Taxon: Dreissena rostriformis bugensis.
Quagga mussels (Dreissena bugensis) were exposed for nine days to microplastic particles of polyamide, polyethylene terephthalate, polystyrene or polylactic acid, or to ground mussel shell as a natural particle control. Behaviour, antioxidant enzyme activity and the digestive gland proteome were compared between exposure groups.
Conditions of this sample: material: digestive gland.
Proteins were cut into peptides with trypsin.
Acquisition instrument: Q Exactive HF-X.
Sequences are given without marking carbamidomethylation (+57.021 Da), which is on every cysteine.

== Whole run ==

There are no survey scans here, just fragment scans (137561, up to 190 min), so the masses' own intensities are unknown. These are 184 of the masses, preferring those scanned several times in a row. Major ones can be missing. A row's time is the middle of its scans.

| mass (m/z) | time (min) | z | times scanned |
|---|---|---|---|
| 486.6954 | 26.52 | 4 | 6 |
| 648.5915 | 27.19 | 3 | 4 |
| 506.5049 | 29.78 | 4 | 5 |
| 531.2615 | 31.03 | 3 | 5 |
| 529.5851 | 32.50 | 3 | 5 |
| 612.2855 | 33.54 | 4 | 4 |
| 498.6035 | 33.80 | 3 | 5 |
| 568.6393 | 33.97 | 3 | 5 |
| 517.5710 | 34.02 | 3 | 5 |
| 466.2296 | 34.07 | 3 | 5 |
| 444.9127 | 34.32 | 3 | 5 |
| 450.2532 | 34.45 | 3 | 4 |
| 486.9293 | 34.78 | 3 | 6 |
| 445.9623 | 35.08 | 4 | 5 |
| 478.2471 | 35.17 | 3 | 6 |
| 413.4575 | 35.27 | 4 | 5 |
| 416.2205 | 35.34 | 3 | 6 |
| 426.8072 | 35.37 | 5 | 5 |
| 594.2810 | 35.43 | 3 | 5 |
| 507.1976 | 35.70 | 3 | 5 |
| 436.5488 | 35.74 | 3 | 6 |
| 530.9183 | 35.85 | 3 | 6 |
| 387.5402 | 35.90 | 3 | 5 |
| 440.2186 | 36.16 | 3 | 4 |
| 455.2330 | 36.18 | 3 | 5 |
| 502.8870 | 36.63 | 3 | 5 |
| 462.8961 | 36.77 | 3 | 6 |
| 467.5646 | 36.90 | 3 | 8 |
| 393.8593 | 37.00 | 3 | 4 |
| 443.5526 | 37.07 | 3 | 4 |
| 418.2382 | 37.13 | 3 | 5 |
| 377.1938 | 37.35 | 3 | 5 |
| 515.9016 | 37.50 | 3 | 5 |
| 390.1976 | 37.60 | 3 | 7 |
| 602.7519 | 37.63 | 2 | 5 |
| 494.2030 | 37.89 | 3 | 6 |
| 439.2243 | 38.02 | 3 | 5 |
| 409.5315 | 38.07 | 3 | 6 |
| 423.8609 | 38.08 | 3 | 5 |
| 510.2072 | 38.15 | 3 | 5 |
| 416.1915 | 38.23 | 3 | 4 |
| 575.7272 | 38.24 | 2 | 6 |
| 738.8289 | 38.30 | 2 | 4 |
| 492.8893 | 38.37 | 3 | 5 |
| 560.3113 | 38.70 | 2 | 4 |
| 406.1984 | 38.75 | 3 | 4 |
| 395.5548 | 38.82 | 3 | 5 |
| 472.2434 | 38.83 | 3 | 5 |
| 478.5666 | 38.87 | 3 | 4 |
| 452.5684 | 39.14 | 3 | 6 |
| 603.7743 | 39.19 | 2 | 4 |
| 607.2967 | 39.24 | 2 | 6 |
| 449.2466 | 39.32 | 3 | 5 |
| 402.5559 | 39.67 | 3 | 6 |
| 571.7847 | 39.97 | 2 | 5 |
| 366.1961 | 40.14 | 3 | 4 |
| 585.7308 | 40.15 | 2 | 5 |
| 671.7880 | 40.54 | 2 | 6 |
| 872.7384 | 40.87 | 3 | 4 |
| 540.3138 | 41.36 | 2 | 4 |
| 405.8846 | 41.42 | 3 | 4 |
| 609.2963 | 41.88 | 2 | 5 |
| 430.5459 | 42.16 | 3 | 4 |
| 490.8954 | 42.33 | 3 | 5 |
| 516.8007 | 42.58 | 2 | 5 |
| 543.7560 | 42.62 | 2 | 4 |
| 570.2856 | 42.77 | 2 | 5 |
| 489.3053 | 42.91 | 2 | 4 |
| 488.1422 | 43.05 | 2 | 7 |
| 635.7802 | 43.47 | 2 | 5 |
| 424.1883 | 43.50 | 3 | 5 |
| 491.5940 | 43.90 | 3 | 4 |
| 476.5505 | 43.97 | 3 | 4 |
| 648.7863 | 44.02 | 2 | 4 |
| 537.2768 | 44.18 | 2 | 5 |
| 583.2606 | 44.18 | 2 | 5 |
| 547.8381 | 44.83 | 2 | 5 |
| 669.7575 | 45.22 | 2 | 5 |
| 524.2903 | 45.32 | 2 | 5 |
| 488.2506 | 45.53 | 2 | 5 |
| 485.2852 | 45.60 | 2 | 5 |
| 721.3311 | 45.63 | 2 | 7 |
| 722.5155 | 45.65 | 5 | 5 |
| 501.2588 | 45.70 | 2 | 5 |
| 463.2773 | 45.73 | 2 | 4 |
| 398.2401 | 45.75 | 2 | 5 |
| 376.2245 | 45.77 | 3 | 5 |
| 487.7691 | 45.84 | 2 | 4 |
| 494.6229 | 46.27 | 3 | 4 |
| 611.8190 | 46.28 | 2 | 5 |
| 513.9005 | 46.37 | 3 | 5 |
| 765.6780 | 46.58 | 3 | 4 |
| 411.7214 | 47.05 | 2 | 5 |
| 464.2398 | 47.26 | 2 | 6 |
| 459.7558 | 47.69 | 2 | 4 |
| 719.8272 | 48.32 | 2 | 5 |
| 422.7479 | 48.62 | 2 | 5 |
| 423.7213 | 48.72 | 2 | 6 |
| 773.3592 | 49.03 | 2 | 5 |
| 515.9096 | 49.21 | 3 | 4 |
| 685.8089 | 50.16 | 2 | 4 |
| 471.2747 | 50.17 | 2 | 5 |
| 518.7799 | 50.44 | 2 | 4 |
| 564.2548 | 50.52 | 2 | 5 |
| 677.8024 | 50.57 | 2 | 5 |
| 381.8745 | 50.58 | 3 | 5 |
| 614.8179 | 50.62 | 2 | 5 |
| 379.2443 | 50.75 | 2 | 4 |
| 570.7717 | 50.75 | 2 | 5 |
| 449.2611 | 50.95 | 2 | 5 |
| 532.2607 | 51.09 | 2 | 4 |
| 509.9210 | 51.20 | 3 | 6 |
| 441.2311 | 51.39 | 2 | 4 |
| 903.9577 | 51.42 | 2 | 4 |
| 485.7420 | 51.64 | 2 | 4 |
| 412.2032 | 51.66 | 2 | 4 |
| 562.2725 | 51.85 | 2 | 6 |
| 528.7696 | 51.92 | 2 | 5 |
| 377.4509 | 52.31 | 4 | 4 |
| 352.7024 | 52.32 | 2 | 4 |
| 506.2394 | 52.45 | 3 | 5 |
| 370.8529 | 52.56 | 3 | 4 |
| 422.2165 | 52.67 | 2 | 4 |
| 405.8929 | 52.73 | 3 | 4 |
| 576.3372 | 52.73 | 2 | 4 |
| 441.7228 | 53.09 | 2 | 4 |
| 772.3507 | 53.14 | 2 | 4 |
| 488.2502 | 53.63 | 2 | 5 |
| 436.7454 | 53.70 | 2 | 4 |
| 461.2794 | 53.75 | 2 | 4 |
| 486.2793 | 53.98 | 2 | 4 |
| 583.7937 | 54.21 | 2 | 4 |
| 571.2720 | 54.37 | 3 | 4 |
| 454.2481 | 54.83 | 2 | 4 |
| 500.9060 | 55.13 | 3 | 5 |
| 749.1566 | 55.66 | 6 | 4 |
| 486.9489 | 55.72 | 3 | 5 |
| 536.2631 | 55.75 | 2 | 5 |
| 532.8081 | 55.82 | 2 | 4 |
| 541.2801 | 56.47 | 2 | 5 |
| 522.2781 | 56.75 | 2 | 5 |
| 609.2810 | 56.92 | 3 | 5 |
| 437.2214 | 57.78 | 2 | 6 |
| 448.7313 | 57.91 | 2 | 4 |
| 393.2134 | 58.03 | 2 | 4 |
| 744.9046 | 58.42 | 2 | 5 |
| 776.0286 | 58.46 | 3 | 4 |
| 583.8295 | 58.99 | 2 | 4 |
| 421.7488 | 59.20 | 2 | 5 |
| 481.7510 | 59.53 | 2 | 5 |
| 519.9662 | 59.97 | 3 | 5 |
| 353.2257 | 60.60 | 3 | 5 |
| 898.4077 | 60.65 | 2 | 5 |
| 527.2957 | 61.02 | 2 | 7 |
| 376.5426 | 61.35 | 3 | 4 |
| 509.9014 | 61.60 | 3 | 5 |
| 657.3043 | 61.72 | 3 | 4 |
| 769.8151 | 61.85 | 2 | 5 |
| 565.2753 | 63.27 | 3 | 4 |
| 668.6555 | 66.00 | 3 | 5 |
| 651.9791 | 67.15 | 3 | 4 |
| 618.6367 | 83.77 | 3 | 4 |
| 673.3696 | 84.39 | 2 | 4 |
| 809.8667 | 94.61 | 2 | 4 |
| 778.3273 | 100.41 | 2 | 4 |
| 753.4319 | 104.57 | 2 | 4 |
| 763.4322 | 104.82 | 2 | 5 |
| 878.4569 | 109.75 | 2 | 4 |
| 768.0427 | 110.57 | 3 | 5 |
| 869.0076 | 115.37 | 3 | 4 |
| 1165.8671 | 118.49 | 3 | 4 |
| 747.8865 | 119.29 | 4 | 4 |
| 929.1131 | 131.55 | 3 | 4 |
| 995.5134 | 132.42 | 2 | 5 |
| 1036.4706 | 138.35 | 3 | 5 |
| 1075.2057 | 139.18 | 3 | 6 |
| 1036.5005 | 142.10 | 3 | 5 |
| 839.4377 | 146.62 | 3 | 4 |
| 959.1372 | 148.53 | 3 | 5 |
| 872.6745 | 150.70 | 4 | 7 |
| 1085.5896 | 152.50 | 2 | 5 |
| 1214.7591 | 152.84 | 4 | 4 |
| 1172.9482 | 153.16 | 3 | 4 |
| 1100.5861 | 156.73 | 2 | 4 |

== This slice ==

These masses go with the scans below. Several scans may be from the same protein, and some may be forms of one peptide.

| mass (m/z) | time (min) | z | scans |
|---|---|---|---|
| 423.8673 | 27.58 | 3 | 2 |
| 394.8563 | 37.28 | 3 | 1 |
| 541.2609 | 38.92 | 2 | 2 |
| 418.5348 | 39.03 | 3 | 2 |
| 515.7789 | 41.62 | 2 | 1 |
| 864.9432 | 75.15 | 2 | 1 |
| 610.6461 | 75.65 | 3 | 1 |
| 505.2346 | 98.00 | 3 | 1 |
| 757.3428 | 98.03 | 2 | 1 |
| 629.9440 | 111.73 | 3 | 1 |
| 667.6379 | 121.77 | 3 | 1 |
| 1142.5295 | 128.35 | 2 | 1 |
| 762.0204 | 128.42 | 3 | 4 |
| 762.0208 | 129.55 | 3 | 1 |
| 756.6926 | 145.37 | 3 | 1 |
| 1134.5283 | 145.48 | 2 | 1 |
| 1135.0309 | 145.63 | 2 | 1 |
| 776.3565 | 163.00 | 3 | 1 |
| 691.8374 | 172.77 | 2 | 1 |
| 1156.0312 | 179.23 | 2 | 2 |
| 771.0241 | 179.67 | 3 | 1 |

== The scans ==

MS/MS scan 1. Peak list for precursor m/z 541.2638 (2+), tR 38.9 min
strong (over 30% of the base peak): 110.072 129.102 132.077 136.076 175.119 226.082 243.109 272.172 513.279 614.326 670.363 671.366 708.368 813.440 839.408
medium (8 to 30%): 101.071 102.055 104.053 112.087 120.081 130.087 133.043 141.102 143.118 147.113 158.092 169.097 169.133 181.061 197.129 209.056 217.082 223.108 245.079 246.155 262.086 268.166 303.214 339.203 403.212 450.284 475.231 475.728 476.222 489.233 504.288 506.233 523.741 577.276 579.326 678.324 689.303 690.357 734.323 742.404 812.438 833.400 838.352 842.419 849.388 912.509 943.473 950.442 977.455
Potential peptides:
1. NQMEEFKR - probable
From: Catalase (DPMN_042143, A0A9D4HWP6, Dreissena polymorpha)
Explained peaks:
y1: 175.119
y2: 303.214
y3: 450.284
y4: 579.326
y5: 708.368
y6: 839.408
b2: 243.109
y1-NH3: 158.092
y5-H2O: 690.357
y7-NH3: 950.442
y7-H2O^2: 475.231
y7-NH3^2: 475.728
b2-NH3: 226.082
immonium Q: 101.071
immonium E: 102.055
immonium M: 104.053
immonium R-NH3: 112.087
immonium F: 120.081

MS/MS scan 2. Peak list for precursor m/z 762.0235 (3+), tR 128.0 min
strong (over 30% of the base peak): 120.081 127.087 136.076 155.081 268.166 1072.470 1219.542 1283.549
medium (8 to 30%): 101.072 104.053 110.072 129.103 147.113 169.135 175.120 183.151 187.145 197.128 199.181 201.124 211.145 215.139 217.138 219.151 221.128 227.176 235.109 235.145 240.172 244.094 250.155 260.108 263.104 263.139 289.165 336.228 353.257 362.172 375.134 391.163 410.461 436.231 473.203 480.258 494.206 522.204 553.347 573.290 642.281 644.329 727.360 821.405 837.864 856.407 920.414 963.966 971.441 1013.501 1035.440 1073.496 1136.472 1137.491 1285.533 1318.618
Potential peptides:
1. GPLLMQDFVFTDEM[Oxidation]AHFNR - secure
From: Catalase (DPMN_042143, A0A9D4HWP6, Dreissena polymorpha)
Explained peaks:
y1: 175.120
y2: 289.165
y3: 436.231
y4: 573.290
y5: 644.329
y7: 920.414
y8: 1035.440
y9: 1136.472
y10: 1283.549
y10^2: 642.281
b2: 155.081
b3: 268.166
y6-CH4SO: 727.360
y7-CH4SO: 856.407
y8-CH4SO: 971.441
y11-CH4SO: 1318.618
b3-H2O: 250.155
a2: 127.087
a3: 240.172
int PL-CO: 183.151
int LL-CO: 199.181
int PL: 211.145
int LL: 227.176
int DF-CO: 235.109
int QD: 244.094
int MQ: 260.108
int DF: 263.104
int DFV: 362.172
int MQD: 375.134
int QDF: 391.163
int MQDF: 522.204
immonium Q: 101.072
immonium M: 104.053
immonium H: 110.072
immonium F: 120.081

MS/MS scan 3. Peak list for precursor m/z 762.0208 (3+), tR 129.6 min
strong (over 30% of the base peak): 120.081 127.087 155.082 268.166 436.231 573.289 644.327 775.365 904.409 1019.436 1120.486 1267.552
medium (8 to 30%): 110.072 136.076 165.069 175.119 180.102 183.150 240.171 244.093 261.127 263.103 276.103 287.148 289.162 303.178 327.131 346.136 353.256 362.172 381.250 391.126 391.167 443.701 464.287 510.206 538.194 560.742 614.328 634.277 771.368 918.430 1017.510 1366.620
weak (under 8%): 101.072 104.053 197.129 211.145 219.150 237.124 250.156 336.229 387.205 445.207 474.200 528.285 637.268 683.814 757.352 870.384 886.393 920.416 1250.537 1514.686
The same precursor as scan 2, but 2 min later. A modification may sit on another residue here, which would move the fragments between the two sites. The peaks in common include scan 2's b2, b3, y1, y2, y3, y4 and y5.
Potential peptides:
1. GPLLM[Oxidation]QDFVFTDEMAHFNR - secure
From: Catalase (DPMN_042143, A0A9D4HWP6, Dreissena polymorpha)
Explained peaks:
y1: 175.119
y2: 289.162
y3: 436.231
y4: 573.289
y4^2: 287.148
y5: 644.327
y6: 775.365
y7: 904.409
y8: 1019.436
y9: 1120.486
y9^2: 560.742
y10: 1267.552
y10^2: 634.277
y11: 1366.620
y11^2: 683.814
y12^2: 757.352
b2: 155.082
b3: 268.166
b4: 381.250
b5: 528.285
b7: 771.368
b9: 1017.510
y7-H2O: 886.393
y7-H2O^2: 443.701
y14-NH3^2: 870.384
b3-H2O: 250.156
b5-CH4SO: 464.287
a2: 127.087
a3: 240.171
a4: 353.256
int PL-CO: 183.150
int PL: 211.145
int QD: 244.093
int LM[Oxidation]: 261.127
int DF: 263.103
int M[Oxidation]Q: 276.103
int DFV: 362.172
int M[Oxidation]QD: 391.126
int M[Oxidation]QDF: 538.194
immonium Q: 101.072
immonium M: 104.053
immonium H: 110.072
immonium F: 120.081

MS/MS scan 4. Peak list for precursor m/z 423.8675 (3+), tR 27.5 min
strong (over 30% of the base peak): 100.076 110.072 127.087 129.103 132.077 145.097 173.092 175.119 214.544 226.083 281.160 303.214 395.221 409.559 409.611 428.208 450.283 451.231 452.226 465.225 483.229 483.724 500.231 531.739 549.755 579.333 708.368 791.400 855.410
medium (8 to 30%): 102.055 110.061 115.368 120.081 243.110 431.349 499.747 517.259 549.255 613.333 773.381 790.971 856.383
Compared with scan 1, the neutral mass is about 188.07 Da heavier. Shared peaks include scan 1's y1, y2, y3, y4 and y5.
Potential peptides:
1. ATNQM[Oxidation]EEFKR - secure
From: Catalase (DPMN_042143, A0A9D4HWP6, Dreissena polymorpha)
Explained peaks:
y1: 175.119
y2: 303.214
y3: 450.283
y4: 579.333
y5: 708.368
y6: 855.410
y6^2: 428.208
y8^2: 549.255
b2: 173.092
y4-H2O^2: 281.160
y6-CH4SO: 791.400
y7-H2O^2: 483.229
y7-NH3^2: 483.724
y8-CH4SO^2: 517.259
a2: 145.097
int NQ: 243.110
immonium E: 102.055
immonium F: 120.081
y8^2 iso1: 549.755

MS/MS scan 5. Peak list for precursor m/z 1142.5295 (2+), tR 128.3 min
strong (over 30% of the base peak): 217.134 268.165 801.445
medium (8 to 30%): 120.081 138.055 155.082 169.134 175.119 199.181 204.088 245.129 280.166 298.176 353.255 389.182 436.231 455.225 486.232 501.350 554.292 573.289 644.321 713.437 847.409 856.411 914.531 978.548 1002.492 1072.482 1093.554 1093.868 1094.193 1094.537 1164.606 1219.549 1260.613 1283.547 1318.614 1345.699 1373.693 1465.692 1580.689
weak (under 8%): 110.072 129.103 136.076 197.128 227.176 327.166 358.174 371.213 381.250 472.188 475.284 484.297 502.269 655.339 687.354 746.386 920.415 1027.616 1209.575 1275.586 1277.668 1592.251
Potential peptides:
1. GPLLMQDFVYTDEMAHFNR - uncertain
2. GPLLMQDFVFTDEM[Oxidation]AHFNR - outside chance
Explained peaks (best match):
y1: 175.119
y3: 436.231
y4: 573.289
y5: 644.321
y10: 1283.547
b2: 155.082
b3: 268.165
b4: 381.250
a4: 353.255
immonium H: 110.072
immonium F: 120.081
immonium Y: 136.076

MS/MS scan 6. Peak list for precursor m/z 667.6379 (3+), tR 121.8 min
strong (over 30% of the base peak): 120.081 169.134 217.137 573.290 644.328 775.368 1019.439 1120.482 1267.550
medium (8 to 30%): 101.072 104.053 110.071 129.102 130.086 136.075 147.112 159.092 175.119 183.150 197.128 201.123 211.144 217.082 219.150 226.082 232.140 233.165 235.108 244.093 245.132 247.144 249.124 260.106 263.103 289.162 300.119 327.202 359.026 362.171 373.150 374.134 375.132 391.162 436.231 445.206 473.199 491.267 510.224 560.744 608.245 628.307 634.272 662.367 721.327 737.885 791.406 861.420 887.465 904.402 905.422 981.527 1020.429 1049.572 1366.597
Against scan 3, this peptide measures about 283.15 Da lighter. The peaks in common include that scan's y5, y6, y7, y8, y9, y9^2, y10 and y10^2. Moved by the same mass: that scan's b5 to 245.132 (b2 here).
Potential peptides:
1. LMQDFVFTDEMAHFNR - secure
From: Catalase (DPMN_042143, A0A9D4HWP6, Dreissena polymorpha)
Explained peaks:
y1: 175.119
y2: 289.162
y3: 436.231
y4: 573.290
y5: 644.328
y6: 775.368
y7: 904.402
y8: 1019.439
y8^2: 510.224
y9: 1120.482
y9^2: 560.744
y10: 1267.550
y10^2: 634.272
b2: 245.132
a2: 217.137
int TD: 217.082
int FV-CO: 219.150
int DF-CO: 235.108
int QD: 244.093
int FV: 247.144
int FT: 249.124
int MQ: 260.106
int DF: 263.103
int DFV: 362.171
int MQD: 375.132
int QDF: 391.162
immonium Q: 101.072
immonium M: 104.053
immonium H: 110.071
immonium F: 120.081

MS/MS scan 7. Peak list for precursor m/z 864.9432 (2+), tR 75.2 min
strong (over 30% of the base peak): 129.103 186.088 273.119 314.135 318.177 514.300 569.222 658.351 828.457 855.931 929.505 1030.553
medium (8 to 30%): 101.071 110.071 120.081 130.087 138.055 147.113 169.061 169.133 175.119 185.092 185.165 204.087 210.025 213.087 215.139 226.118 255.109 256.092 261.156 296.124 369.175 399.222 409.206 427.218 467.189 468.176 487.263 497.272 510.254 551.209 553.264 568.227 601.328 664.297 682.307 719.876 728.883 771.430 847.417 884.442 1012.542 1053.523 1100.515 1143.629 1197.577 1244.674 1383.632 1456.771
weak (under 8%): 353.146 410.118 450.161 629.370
Potential peptides:
1. QGSPDTLTTGIGSPVGNK - secure
From: Catalase (DPMN_042143, A0A9D4HWP6, Dreissena polymorpha)
Explained peaks:
y1: 147.113
y2: 261.156
y3: 318.177
y5: 514.300
y6: 601.328
y7: 658.351
y8: 771.430
y9: 828.457
y10: 929.505
y11: 1030.553
y12: 1143.629
y13: 1244.674
y15: 1456.771
y15^2: 728.883
b2: 186.088
b3: 273.119
y1-H2O: 129.103
y1-NH3: 130.087
y5-NH3: 497.272
y11-H2O: 1012.542
y15-H2O^2: 719.876
b2-NH3: 169.061
b3-H2O: 255.109
b3-NH3: 256.092
b4-NH3: 353.146
b5-H2O: 467.189
b5-NH3: 468.176
b6-H2O: 568.227
b6-NH3: 569.222
b7-NH3: 682.307
b11-H2O: 1053.523
b13-H2O: 1197.577
a1: 101.071
parent-H2O^2: 855.931
int SP: 185.092
int PD: 213.087
int TL: 215.139
int PDT-H2O: 296.124
int PDT: 314.135
int PDTL: 427.218

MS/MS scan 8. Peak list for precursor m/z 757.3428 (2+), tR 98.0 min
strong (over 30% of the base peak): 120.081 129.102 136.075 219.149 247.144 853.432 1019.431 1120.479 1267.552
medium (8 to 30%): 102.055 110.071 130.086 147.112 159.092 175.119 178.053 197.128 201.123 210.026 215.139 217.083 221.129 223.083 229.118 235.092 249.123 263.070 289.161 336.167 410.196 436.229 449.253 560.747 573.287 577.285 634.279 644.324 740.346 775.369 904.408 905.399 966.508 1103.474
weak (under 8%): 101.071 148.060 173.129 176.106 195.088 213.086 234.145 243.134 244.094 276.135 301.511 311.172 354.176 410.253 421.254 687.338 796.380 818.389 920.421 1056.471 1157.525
Compared with scan 6, this peptide measures about 487.22 Da lighter. The peaks in common include that scan's y5, y6, y7, y8, y9, y9^2, y10 and y10^2.
Potential peptides:
1. FVFTDEMAHFNR - probable
From: Catalase (DPMN_042143, A0A9D4HWP6, Dreissena polymorpha)
Explained peaks:
y1: 175.119
y2: 289.161
y3: 436.229
y4: 573.287
y5: 644.324
y6: 775.369
y7: 904.408
y8: 1019.431
y9: 1120.479
y9^2: 560.747
y10: 1267.552
y10^2: 634.279
b2: 247.144
a2: 219.149
int TD: 217.083
int FT-CO: 221.129
int FT: 249.123
immonium E: 102.055
immonium H: 110.071
immonium F: 120.081

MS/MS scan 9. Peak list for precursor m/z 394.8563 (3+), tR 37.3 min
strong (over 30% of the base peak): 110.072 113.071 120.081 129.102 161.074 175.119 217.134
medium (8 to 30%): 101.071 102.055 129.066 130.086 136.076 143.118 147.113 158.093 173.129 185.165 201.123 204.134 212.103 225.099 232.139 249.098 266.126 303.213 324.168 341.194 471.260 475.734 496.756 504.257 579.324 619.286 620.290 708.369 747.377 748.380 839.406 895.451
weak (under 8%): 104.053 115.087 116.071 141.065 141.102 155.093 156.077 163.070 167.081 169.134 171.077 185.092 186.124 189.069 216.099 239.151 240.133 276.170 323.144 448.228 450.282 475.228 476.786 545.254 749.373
Compared with scan 1, this peptide measures about 101.03 Da heavier. Recurring here: that scan's y1, y2, y3, y4, y5 and y6.
Potential peptides:
1. TNQMEEFKR - secure
From: Catalase (DPMN_042143, A0A9D4HWP6, Dreissena polymorpha)
Explained peaks:
y1: 175.119
y2: 303.213
y3: 450.282
y4: 579.324
y5: 708.369
y6: 839.406
b2: 216.099
y1-NH3: 158.093
y3-NH3^2: 217.134
y7-H2O^2: 475.228
immonium Q: 101.071
immonium E: 102.055
immonium M: 104.053
immonium F: 120.081

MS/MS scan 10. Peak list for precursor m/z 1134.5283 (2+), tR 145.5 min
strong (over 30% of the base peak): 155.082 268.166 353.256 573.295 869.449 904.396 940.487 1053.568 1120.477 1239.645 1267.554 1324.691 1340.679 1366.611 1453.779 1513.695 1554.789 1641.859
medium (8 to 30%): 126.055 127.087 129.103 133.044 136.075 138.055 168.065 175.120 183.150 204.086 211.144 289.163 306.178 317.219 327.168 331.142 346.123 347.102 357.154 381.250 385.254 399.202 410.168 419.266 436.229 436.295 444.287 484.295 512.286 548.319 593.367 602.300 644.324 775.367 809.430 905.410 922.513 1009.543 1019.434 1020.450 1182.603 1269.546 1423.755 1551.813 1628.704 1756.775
Against scan 3, this peptide measures about 16.00 Da lighter. Shared peaks include that scan's y4, y5, y6, y7, y8, y9, y10 and y11. Moved by the same mass: that scan's b5 to 512.286.
Potential peptides:
1. GPLLMQDFVFTDEMAHFNR - secure
From: Catalase (DPMN_042143, A0A9D4HWP6, Dreissena polymorpha)
Explained peaks:
y1: 175.120
y2: 289.163
y3: 436.229
y4: 573.295
y5: 644.324
y6: 775.367
y7: 904.396
y8: 1019.434
y9: 1120.477
y10: 1267.554
y11: 1366.611
y12: 1513.695
y13: 1628.704
y14: 1756.775
b2: 155.082
b3: 268.166
b4: 381.250
b5: 512.286
a2: 127.087
a4: 353.256
a5: 484.295
int PL-CO: 183.150
int PL: 211.144
int TDE: 346.123

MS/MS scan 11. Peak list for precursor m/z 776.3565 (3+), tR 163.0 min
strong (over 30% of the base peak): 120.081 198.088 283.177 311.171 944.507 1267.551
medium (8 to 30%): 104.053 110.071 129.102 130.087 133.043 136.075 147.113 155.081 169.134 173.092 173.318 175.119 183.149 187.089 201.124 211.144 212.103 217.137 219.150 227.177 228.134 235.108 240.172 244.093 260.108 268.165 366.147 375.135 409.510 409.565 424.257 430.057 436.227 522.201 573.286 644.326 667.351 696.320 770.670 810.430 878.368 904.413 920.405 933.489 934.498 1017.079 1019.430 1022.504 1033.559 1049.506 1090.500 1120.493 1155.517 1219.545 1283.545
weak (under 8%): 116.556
Against scan 2, the neutral mass is about 43.00 Da heavier. The peaks in common include that scan's y1, y3, y4 and y5. Shifted by that mass: that scan's b3 to 311.171.
Potential peptides:
1. [Carbamyl]-GPLLM[Oxidation]QDFVFTDEMAHFNR - probable
From: Catalase (DPMN_042143, A0A9D4HWP6, Dreissena polymorpha)
Explained peaks:
y1: 175.119
y3: 436.227
y4: 573.286
y5: 644.326
y7: 904.413
y8: 1019.430
y9: 1120.493
y10: 1267.551
b2: 198.088
b3: 311.171
b4: 424.257
a3: 283.177
parent-NH3^3: 770.670
int PL-CO: 183.149
int PL: 211.144
int LL: 227.177
int QD: 244.093
immonium M: 104.053
immonium H: 110.071
immonium F: 120.081

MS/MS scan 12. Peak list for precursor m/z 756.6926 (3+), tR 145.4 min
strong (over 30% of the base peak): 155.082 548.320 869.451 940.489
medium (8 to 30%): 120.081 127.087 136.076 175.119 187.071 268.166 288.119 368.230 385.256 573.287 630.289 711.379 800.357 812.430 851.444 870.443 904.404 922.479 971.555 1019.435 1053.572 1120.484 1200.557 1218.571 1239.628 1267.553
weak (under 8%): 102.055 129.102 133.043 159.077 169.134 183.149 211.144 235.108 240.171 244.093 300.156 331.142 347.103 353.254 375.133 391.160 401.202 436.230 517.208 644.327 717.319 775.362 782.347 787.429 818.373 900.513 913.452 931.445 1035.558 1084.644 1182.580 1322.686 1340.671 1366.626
Same neutral mass as scan 10, at another charge and at about the same time. The peaks in common include scan 10's y4, y5, y6, y7, y8, y9, y10 and y11.
Potential peptides:
1. GPLLMQDFVFTDEMAHFNR - secure
From: Catalase (DPMN_042143, A0A9D4HWP6, Dreissena polymorpha)
Explained peaks:
y1: 175.119
y3: 436.230
y4: 573.287
y5: 644.327
y6: 775.362
y7: 904.404
y8: 1019.435
y9: 1120.484
y10: 1267.553
y11: 1366.626
b2: 155.082
b3: 268.166
a2: 127.087
a3: 240.171
int MQD: 375.133
int QDF: 391.160
immonium E: 102.055
immonium F: 120.081

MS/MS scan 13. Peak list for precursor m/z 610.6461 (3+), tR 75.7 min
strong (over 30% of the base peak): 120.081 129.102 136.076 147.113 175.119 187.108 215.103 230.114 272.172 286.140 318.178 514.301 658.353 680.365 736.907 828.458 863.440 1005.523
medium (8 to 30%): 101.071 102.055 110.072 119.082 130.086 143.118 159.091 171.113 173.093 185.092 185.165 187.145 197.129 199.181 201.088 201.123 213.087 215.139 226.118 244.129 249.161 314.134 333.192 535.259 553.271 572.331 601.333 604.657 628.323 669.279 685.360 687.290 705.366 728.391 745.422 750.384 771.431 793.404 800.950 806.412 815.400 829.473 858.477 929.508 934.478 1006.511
Against scan 7, the neutral mass is about 101.04 Da heavier. Recurring here: that scan's y1, y3, y5, y6, y7, y8, y9 and y10.
Potential peptides:
1. TQGSPDTLTTGIGSPVGNK - secure
From: Catalase (DPMN_042143, A0A9D4HWP6, Dreissena polymorpha)
Explained peaks:
y1: 147.113
y3: 318.178
y5: 514.301
y6: 601.333
y7: 658.353
y8: 771.431
y9: 828.458
y10: 929.508
y12^2: 572.331
y14^2: 680.365
b2: 230.114
b7: 687.290
y1-H2O: 129.102
y1-NH3: 130.086
y2-NH3: 244.129
b2-NH3: 213.087
b7-H2O: 669.279
int PDT: 314.134
immonium Q: 101.071

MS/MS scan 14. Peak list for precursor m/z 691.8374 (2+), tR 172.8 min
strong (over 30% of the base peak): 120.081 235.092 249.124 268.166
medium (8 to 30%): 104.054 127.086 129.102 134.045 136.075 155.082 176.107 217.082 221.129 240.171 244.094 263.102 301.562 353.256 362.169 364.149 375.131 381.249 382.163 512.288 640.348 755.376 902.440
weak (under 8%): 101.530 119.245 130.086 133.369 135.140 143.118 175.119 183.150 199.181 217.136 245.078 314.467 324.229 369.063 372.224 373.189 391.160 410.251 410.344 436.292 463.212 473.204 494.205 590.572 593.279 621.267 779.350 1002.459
Against scan 10, the neutral mass is about 885.38 Da lighter. Recurring here: that scan's b2, b3, b4 and b5. Shifted by that mass: scan 10's y9 to 235.092 (y2 here), y10 to 382.163 (y3 here).
Potential peptides:
1. GPLLMQDFVFTD - secure
From: Catalase (DPMN_042143, A0A9D4HWP6, Dreissena polymorpha)
Explained peaks:
y1: 134.045
y2: 235.092
y3: 382.163
b2: 155.082
b3: 268.166
b4: 381.249
b5: 512.288
b6: 640.348
b7: 755.376
b8: 902.440
y2-H2O: 217.082
y3-H2O: 364.149
a2: 127.086
a3: 240.171
a4: 353.256
int FT-CO: 221.129
int QD: 244.094
int FT: 249.124
int DF: 263.102
int PLL: 324.229
int DFV: 362.169
int LMQ: 373.189
int MQD: 375.131
int QDF: 391.160
immonium M: 104.054
immonium F: 120.081

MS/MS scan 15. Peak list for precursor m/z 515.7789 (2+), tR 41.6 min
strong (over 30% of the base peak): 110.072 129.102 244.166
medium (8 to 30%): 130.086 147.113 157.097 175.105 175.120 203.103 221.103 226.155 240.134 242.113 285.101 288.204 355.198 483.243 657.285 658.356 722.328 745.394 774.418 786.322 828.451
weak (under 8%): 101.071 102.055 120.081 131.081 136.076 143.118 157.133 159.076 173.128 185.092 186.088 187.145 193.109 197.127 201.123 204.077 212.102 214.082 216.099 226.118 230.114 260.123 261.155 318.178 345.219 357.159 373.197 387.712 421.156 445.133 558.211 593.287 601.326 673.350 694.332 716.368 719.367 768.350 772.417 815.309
Against scan 7, the neutral mass is about 698.33 Da lighter. The peaks in common include that scan's y1, y2, y3, y6, y7 and y9.
Potential peptides:
1. TTGIGSPVGNK - secure
From: Catalase (DPMN_042143, A0A9D4HWP6, Dreissena polymorpha)
Explained peaks:
y1: 147.113
y2: 261.155
y3: 318.178
y6: 601.326
y7: 658.356
y9: 828.451
b2: 203.103
b3: 260.123
y1-H2O: 129.102
y1-NH3: 130.086
b2-H2O: 185.092
b3-H2O: 242.113
b4-H2O: 355.198
a2: 175.105

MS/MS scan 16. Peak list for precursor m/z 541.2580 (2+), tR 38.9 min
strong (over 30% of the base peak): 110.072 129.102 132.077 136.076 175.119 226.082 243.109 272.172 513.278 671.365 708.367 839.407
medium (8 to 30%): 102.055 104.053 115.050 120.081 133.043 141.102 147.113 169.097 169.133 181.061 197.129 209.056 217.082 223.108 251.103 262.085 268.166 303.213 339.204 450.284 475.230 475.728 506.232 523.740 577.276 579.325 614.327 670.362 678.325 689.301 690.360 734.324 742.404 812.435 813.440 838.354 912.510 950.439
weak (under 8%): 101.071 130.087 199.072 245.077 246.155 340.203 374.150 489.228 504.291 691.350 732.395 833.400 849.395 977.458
Same precursor as scan 1 and at about the same time. Recurring here: that scan's b2, y1, y2, y3, y4, y5 and y6.
Potential peptides:
1. NQMEEFKR - secure
From: Catalase (DPMN_042143, A0A9D4HWP6, Dreissena polymorpha)
Explained peaks:
y1: 175.119
y2: 303.213
y3: 450.284
y4: 579.325
y5: 708.367
y6: 839.407
b2: 243.109
b3: 374.150
y5-H2O: 690.360
y7-NH3: 950.439
y7-H2O^2: 475.230
y7-NH3^2: 475.728
b2-NH3: 226.082
immonium Q: 101.071
immonium E: 102.055
immonium M: 104.053
immonium F: 120.081

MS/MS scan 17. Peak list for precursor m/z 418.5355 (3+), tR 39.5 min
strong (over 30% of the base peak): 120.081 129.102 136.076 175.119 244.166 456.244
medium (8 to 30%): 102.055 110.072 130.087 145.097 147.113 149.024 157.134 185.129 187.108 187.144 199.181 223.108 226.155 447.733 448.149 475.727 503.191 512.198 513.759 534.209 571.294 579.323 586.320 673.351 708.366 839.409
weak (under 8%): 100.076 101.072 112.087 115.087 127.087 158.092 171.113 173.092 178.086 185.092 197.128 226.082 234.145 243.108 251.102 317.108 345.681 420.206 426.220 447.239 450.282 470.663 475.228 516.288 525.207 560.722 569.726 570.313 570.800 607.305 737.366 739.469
Against scan 4, this peptide measures about 16.00 Da lighter. Shared peaks include that scan's b2, y1, y3, y4 and y5. Shifted by that mass, divided by the ion's charge: that scan's y6 to 839.409, y6^2 to 420.206.
Potential peptides:
1. ATNQMEEFKR - secure
From: Catalase (DPMN_042143, A0A9D4HWP6, Dreissena polymorpha)
Explained peaks:
y1: 175.119
y3: 450.282
y4: 579.323
y5: 708.366
y6: 839.409
y6^2: 420.206
b2: 173.092
y1-NH3: 158.092
y5-H2O^2: 345.681
y7-H2O^2: 475.228
y7-NH3^2: 475.727
a2: 145.097
immonium Q: 101.072
immonium E: 102.055
immonium R-NH3: 112.087
immonium F: 120.081

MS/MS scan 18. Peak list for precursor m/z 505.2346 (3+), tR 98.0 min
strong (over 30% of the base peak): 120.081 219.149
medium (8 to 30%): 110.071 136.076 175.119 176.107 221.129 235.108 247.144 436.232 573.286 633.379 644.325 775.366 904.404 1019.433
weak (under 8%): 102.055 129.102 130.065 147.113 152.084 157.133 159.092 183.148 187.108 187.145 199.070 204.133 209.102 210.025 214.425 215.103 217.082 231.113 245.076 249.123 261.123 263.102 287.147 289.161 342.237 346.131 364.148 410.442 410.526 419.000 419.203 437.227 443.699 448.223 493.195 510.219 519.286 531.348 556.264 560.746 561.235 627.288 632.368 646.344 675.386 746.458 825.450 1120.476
Same neutral mass as scan 8, at another charge and at about the same time. Recurring here: scan 8's y3, y4, y5, y6, y7, y8, y9 and y9^2.
Potential peptides:
1. FVFTDEMAHFNR - secure
From: Catalase (DPMN_042143, A0A9D4HWP6, Dreissena polymorpha)
Explained peaks:
y1: 175.119
y2: 289.161
y3: 436.232
y4: 573.286
y4^2: 287.147
y5: 644.325
y6: 775.366
y7: 904.404
y8: 1019.433
y8^2: 510.219
y9: 1120.476
y9^2: 560.746
b2: 247.144
y3-NH3: 419.203
y4-NH3: 556.264
y5-NH3: 627.288
y7-H2O^2: 443.699
a2: 219.149
int TD-H2O: 199.070
int AH: 209.102
int TD: 217.082
int FT-CO: 221.129
int FT-H2O: 231.113
int DE: 245.076
int FT: 249.123
int FTD: 364.148
int FTDE: 493.195
immonium E: 102.055
immonium H: 110.071
immonium F: 120.081

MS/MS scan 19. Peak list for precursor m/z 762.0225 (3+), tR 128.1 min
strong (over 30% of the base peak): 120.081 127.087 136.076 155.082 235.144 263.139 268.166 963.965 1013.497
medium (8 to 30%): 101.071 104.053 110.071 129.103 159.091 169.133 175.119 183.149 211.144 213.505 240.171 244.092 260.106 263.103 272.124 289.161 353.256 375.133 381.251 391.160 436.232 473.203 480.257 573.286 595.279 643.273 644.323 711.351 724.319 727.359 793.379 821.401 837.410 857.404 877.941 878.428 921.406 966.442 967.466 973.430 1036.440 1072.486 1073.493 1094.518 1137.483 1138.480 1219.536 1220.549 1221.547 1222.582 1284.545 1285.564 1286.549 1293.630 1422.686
Potential peptides:
1. GPLLMQDFVYTDEMAHFNR - favoured
2. GPLLMQDFVFTDEM[Oxidation]AHFNR - outside chance
Explained peaks (best match):
y1: 175.119
y2: 289.161
y3: 436.232
y4: 573.286
y5: 644.323
b2: 155.082
b3: 268.166
b4: 381.251
a2: 127.087
a3: 240.171
a4: 353.256
int MQD: 375.133
int QDF: 391.160
immonium Q: 101.071
immonium M: 104.053
immonium H: 110.071
immonium F: 120.081
immonium Y: 136.076

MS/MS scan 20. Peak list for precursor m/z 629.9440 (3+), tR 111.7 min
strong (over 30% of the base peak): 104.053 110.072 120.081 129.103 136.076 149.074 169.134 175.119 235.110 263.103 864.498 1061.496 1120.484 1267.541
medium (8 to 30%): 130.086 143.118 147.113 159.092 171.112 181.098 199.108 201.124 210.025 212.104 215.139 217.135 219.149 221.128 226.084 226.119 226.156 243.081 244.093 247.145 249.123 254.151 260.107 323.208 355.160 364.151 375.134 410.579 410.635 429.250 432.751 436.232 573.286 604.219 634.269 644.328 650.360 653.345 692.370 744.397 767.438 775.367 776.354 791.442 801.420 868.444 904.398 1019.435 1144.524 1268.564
Compared with scan 6, the neutral mass is about 113.08 Da lighter. Recurring here: that scan's y4, y5, y6, y7, y8, y9, y10 and y10^2.
Potential peptides:
1. MQDFVFTDEMAHFNR - secure
From: Catalase (DPMN_042143, A0A9D4HWP6, Dreissena polymorpha)
Explained peaks:
y1: 175.119
y3: 436.232
y4: 573.286
y5: 644.328
y6: 775.367
y7: 904.398
y8: 1019.435
y9: 1120.484
y10: 1267.541
y10^2: 634.269
b2: 260.107
b3: 375.134
b2-NH3: 243.081
int FTD: 364.151
immonium M: 104.053
immonium H: 110.072
immonium F: 120.081

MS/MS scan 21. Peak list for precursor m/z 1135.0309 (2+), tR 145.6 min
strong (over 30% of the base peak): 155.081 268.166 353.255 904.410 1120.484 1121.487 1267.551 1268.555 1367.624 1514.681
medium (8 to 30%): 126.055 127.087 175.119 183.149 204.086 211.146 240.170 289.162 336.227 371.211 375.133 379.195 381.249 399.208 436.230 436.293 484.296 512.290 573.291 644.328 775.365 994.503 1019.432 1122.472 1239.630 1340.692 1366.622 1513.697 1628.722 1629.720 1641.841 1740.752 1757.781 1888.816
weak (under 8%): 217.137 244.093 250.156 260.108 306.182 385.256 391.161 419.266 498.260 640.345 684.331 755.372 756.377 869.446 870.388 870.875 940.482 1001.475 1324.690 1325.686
Potential peptides:
1. GPLLMQDFVFTDEMAHFNR isolated at M+1 - secure
From: Catalase (DPMN_042143, A0A9D4HWP6, Dreissena polymorpha)
Explained peaks:
y1: 175.119
y2: 289.162
y3: 436.230
y4: 573.291
y5: 644.328
y6: 775.365
y7: 904.410
y8: 1019.432
y9: 1120.484
y10: 1267.551
y11: 1366.622
y12: 1513.697
y13: 1628.722
b2: 155.081
b3: 268.166
b4: 381.249
b5: 512.290
b6: 640.345
b7: 755.372
b3-H2O: 250.156
a2: 127.087
a3: 240.170
a4: 353.255
a5: 484.296
int PL-CO: 183.149
int PL: 211.146
int QD: 244.093
int MQ: 260.108
int MQD: 375.133
int QDF: 391.161
b7 iso1: 756.377
y9 iso1: 1121.487
y10 iso1: 1268.555
y11 iso1: 1367.624
y13 iso1: 1629.720

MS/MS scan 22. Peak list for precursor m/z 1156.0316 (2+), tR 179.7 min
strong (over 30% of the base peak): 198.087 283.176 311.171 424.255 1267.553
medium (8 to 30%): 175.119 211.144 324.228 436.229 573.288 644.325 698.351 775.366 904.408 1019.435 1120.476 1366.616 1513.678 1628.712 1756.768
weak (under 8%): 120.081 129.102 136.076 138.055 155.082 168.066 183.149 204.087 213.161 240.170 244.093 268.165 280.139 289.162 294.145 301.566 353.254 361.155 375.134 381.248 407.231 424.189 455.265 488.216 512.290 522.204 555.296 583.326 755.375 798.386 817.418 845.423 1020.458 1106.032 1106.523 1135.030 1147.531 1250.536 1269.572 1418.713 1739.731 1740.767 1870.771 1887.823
Relative to scan 11, the neutral mass is about 16.00 Da lighter. The peaks in common include that scan's y1, y3, y4, y5, y7, y8, y9 and y10.
Potential peptides:
1. [Carbamyl]-GPLLMQDFVFTDEMAHFNR - probable
From: Catalase (DPMN_042143, A0A9D4HWP6, Dreissena polymorpha)
Explained peaks:
y1: 175.119
y2: 289.162
y3: 436.229
y4: 573.288
y5: 644.325
y6: 775.366
y7: 904.408
y8: 1019.435
y9: 1120.476
y10: 1267.553
y11: 1366.616
y12: 1513.678
y13: 1628.712
y14: 1756.768
y15: 1887.823
y18^2: 1106.032
b2: 198.087
b3: 311.171
b4: 424.255
b5: 555.296
b7: 798.386
y10-NH3: 1250.536
y14-NH3: 1739.731
y15-NH3: 1870.771
a3: 283.176
parent-NH3^2: 1147.531
int PL-CO: 183.149
int PL: 211.144
int QD: 244.093
int PLL: 324.228
int MQD: 375.134
int PLLM: 455.265
int LMQD: 488.216
int MQDF: 522.204
int PLLMQ: 583.326
int PLLMQD: 698.351
immonium F: 120.081

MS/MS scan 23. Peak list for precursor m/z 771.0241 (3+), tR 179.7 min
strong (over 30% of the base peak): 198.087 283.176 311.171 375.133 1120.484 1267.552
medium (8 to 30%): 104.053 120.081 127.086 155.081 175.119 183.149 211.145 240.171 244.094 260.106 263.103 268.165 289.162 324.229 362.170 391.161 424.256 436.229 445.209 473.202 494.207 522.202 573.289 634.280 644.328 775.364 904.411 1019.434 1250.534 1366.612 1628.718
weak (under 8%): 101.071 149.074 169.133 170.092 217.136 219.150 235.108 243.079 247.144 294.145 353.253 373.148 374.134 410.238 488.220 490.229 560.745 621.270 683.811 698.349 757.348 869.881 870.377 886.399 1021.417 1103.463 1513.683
The same neutral mass as scan 22, at another charge and at about the same time. Recurring here: that scan's y6, y7, y8, y9, y10, y11, y12 and y13.
Potential peptides:
1. [Carbamyl]-GPLLMQDFVFTDEMAHFNR - probable
From: Catalase (DPMN_042143, A0A9D4HWP6, Dreissena polymorpha)
Explained peaks:
y1: 175.119
y2: 289.162
y3: 436.229
y4: 573.289
y5: 644.328
y6: 775.364
y7: 904.411
y8: 1019.434
y9: 1120.484
y9^2: 560.745
y10: 1267.552
y10^2: 634.280
y11: 1366.612
y11^2: 683.811
y12: 1513.683
y12^2: 757.348
y13: 1628.718
b2: 198.087
b3: 311.171
b4: 424.256
y7-H2O: 886.399
y9-NH3: 1103.463
y10-NH3: 1250.534
y14-H2O^2: 869.881
y14-NH3^2: 870.377
a2: 170.092
a3: 283.176
int PL-CO: 183.149
int PL: 211.145
int FV-CO: 219.150
int DF-CO: 235.108
int QD: 244.094
int FV: 247.144
int MQ: 260.106
int DF: 263.103
int PLL: 324.229
int DFV: 362.170
int MQD: 375.133
int QDF: 391.161
int LMQD: 488.220
int QDFV: 490.229
int MQDF: 522.202
int PLLMQD: 698.349
immonium Q: 101.071
immonium M: 104.053
immonium F: 120.081

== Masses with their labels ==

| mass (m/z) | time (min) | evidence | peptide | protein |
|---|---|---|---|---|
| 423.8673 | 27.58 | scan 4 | ATNQM[Oxidation]EEFKR | Catalase (A0A9D4HWP6) |
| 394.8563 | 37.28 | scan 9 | TNQMEEFKR | Catalase (A0A9D4HWP6) |
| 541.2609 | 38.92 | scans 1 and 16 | NQMEEFKR | Catalase (A0A9D4HWP6) |
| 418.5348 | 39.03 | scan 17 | ATNQMEEFKR | Catalase (A0A9D4HWP6) |
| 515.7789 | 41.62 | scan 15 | TTGIGSPVGNK | Catalase (A0A9D4HWP6) |
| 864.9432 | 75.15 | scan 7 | QGSPDTLTTGIGSPVGNK | Catalase (A0A9D4HWP6) |
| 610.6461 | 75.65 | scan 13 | TQGSPDTLTTGIGSPVGNK | Catalase (A0A9D4HWP6) |
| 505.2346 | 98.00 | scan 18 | FVFTDEMAHFNR | Catalase (A0A9D4HWP6) |
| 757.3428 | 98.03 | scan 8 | FVFTDEMAHFNR | Catalase (A0A9D4HWP6) |
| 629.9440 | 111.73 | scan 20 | MQDFVFTDEMAHFNR | Catalase (A0A9D4HWP6) |
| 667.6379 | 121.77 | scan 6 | LMQDFVFTDEMAHFNR | Catalase (A0A9D4HWP6) |
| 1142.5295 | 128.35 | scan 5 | GPLLMQDFVYTDEMAHFNR (uncertain) | - |
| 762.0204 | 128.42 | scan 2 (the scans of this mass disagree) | GPLLMQDFVFTDEM[Oxidation]AHFNR | Catalase (A0A9D4HWP6) |
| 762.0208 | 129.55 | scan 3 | GPLLM[Oxidation]QDFVFTDEMAHFNR | Catalase (A0A9D4HWP6) |
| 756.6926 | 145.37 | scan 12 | GPLLMQDFVFTDEMAHFNR | Catalase (A0A9D4HWP6) |
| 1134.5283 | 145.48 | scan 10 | GPLLMQDFVFTDEMAHFNR | Catalase (A0A9D4HWP6) |
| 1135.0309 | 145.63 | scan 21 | GPLLMQDFVFTDEMAHFNR isolated at M+1 | Catalase (A0A9D4HWP6) |
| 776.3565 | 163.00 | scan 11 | [Carbamyl]-GPLLM[Oxidation]QDFVFTDEMAHFNR | Catalase (A0A9D4HWP6) |
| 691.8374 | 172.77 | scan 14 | GPLLMQDFVFTD | Catalase (A0A9D4HWP6) |
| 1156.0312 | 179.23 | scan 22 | [Carbamyl]-GPLLMQDFVFTDEMAHFNR | Catalase (A0A9D4HWP6) |
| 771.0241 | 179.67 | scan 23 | [Carbamyl]-GPLLMQDFVFTDEMAHFNR | Catalase (A0A9D4HWP6) |

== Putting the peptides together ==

- Scans 1, 2, 3, 4, 6, 7, 8, 9, 10, 11, 12, 13, 14, 15, 16, 17, 18, 20, 21, 22 and 23: 11 peptides of Catalase (DPMN_042143, A0A9D4HWP6, Dreissena polymorpha). These scans cover residues 7-35 and 45-63 of its 510 residues.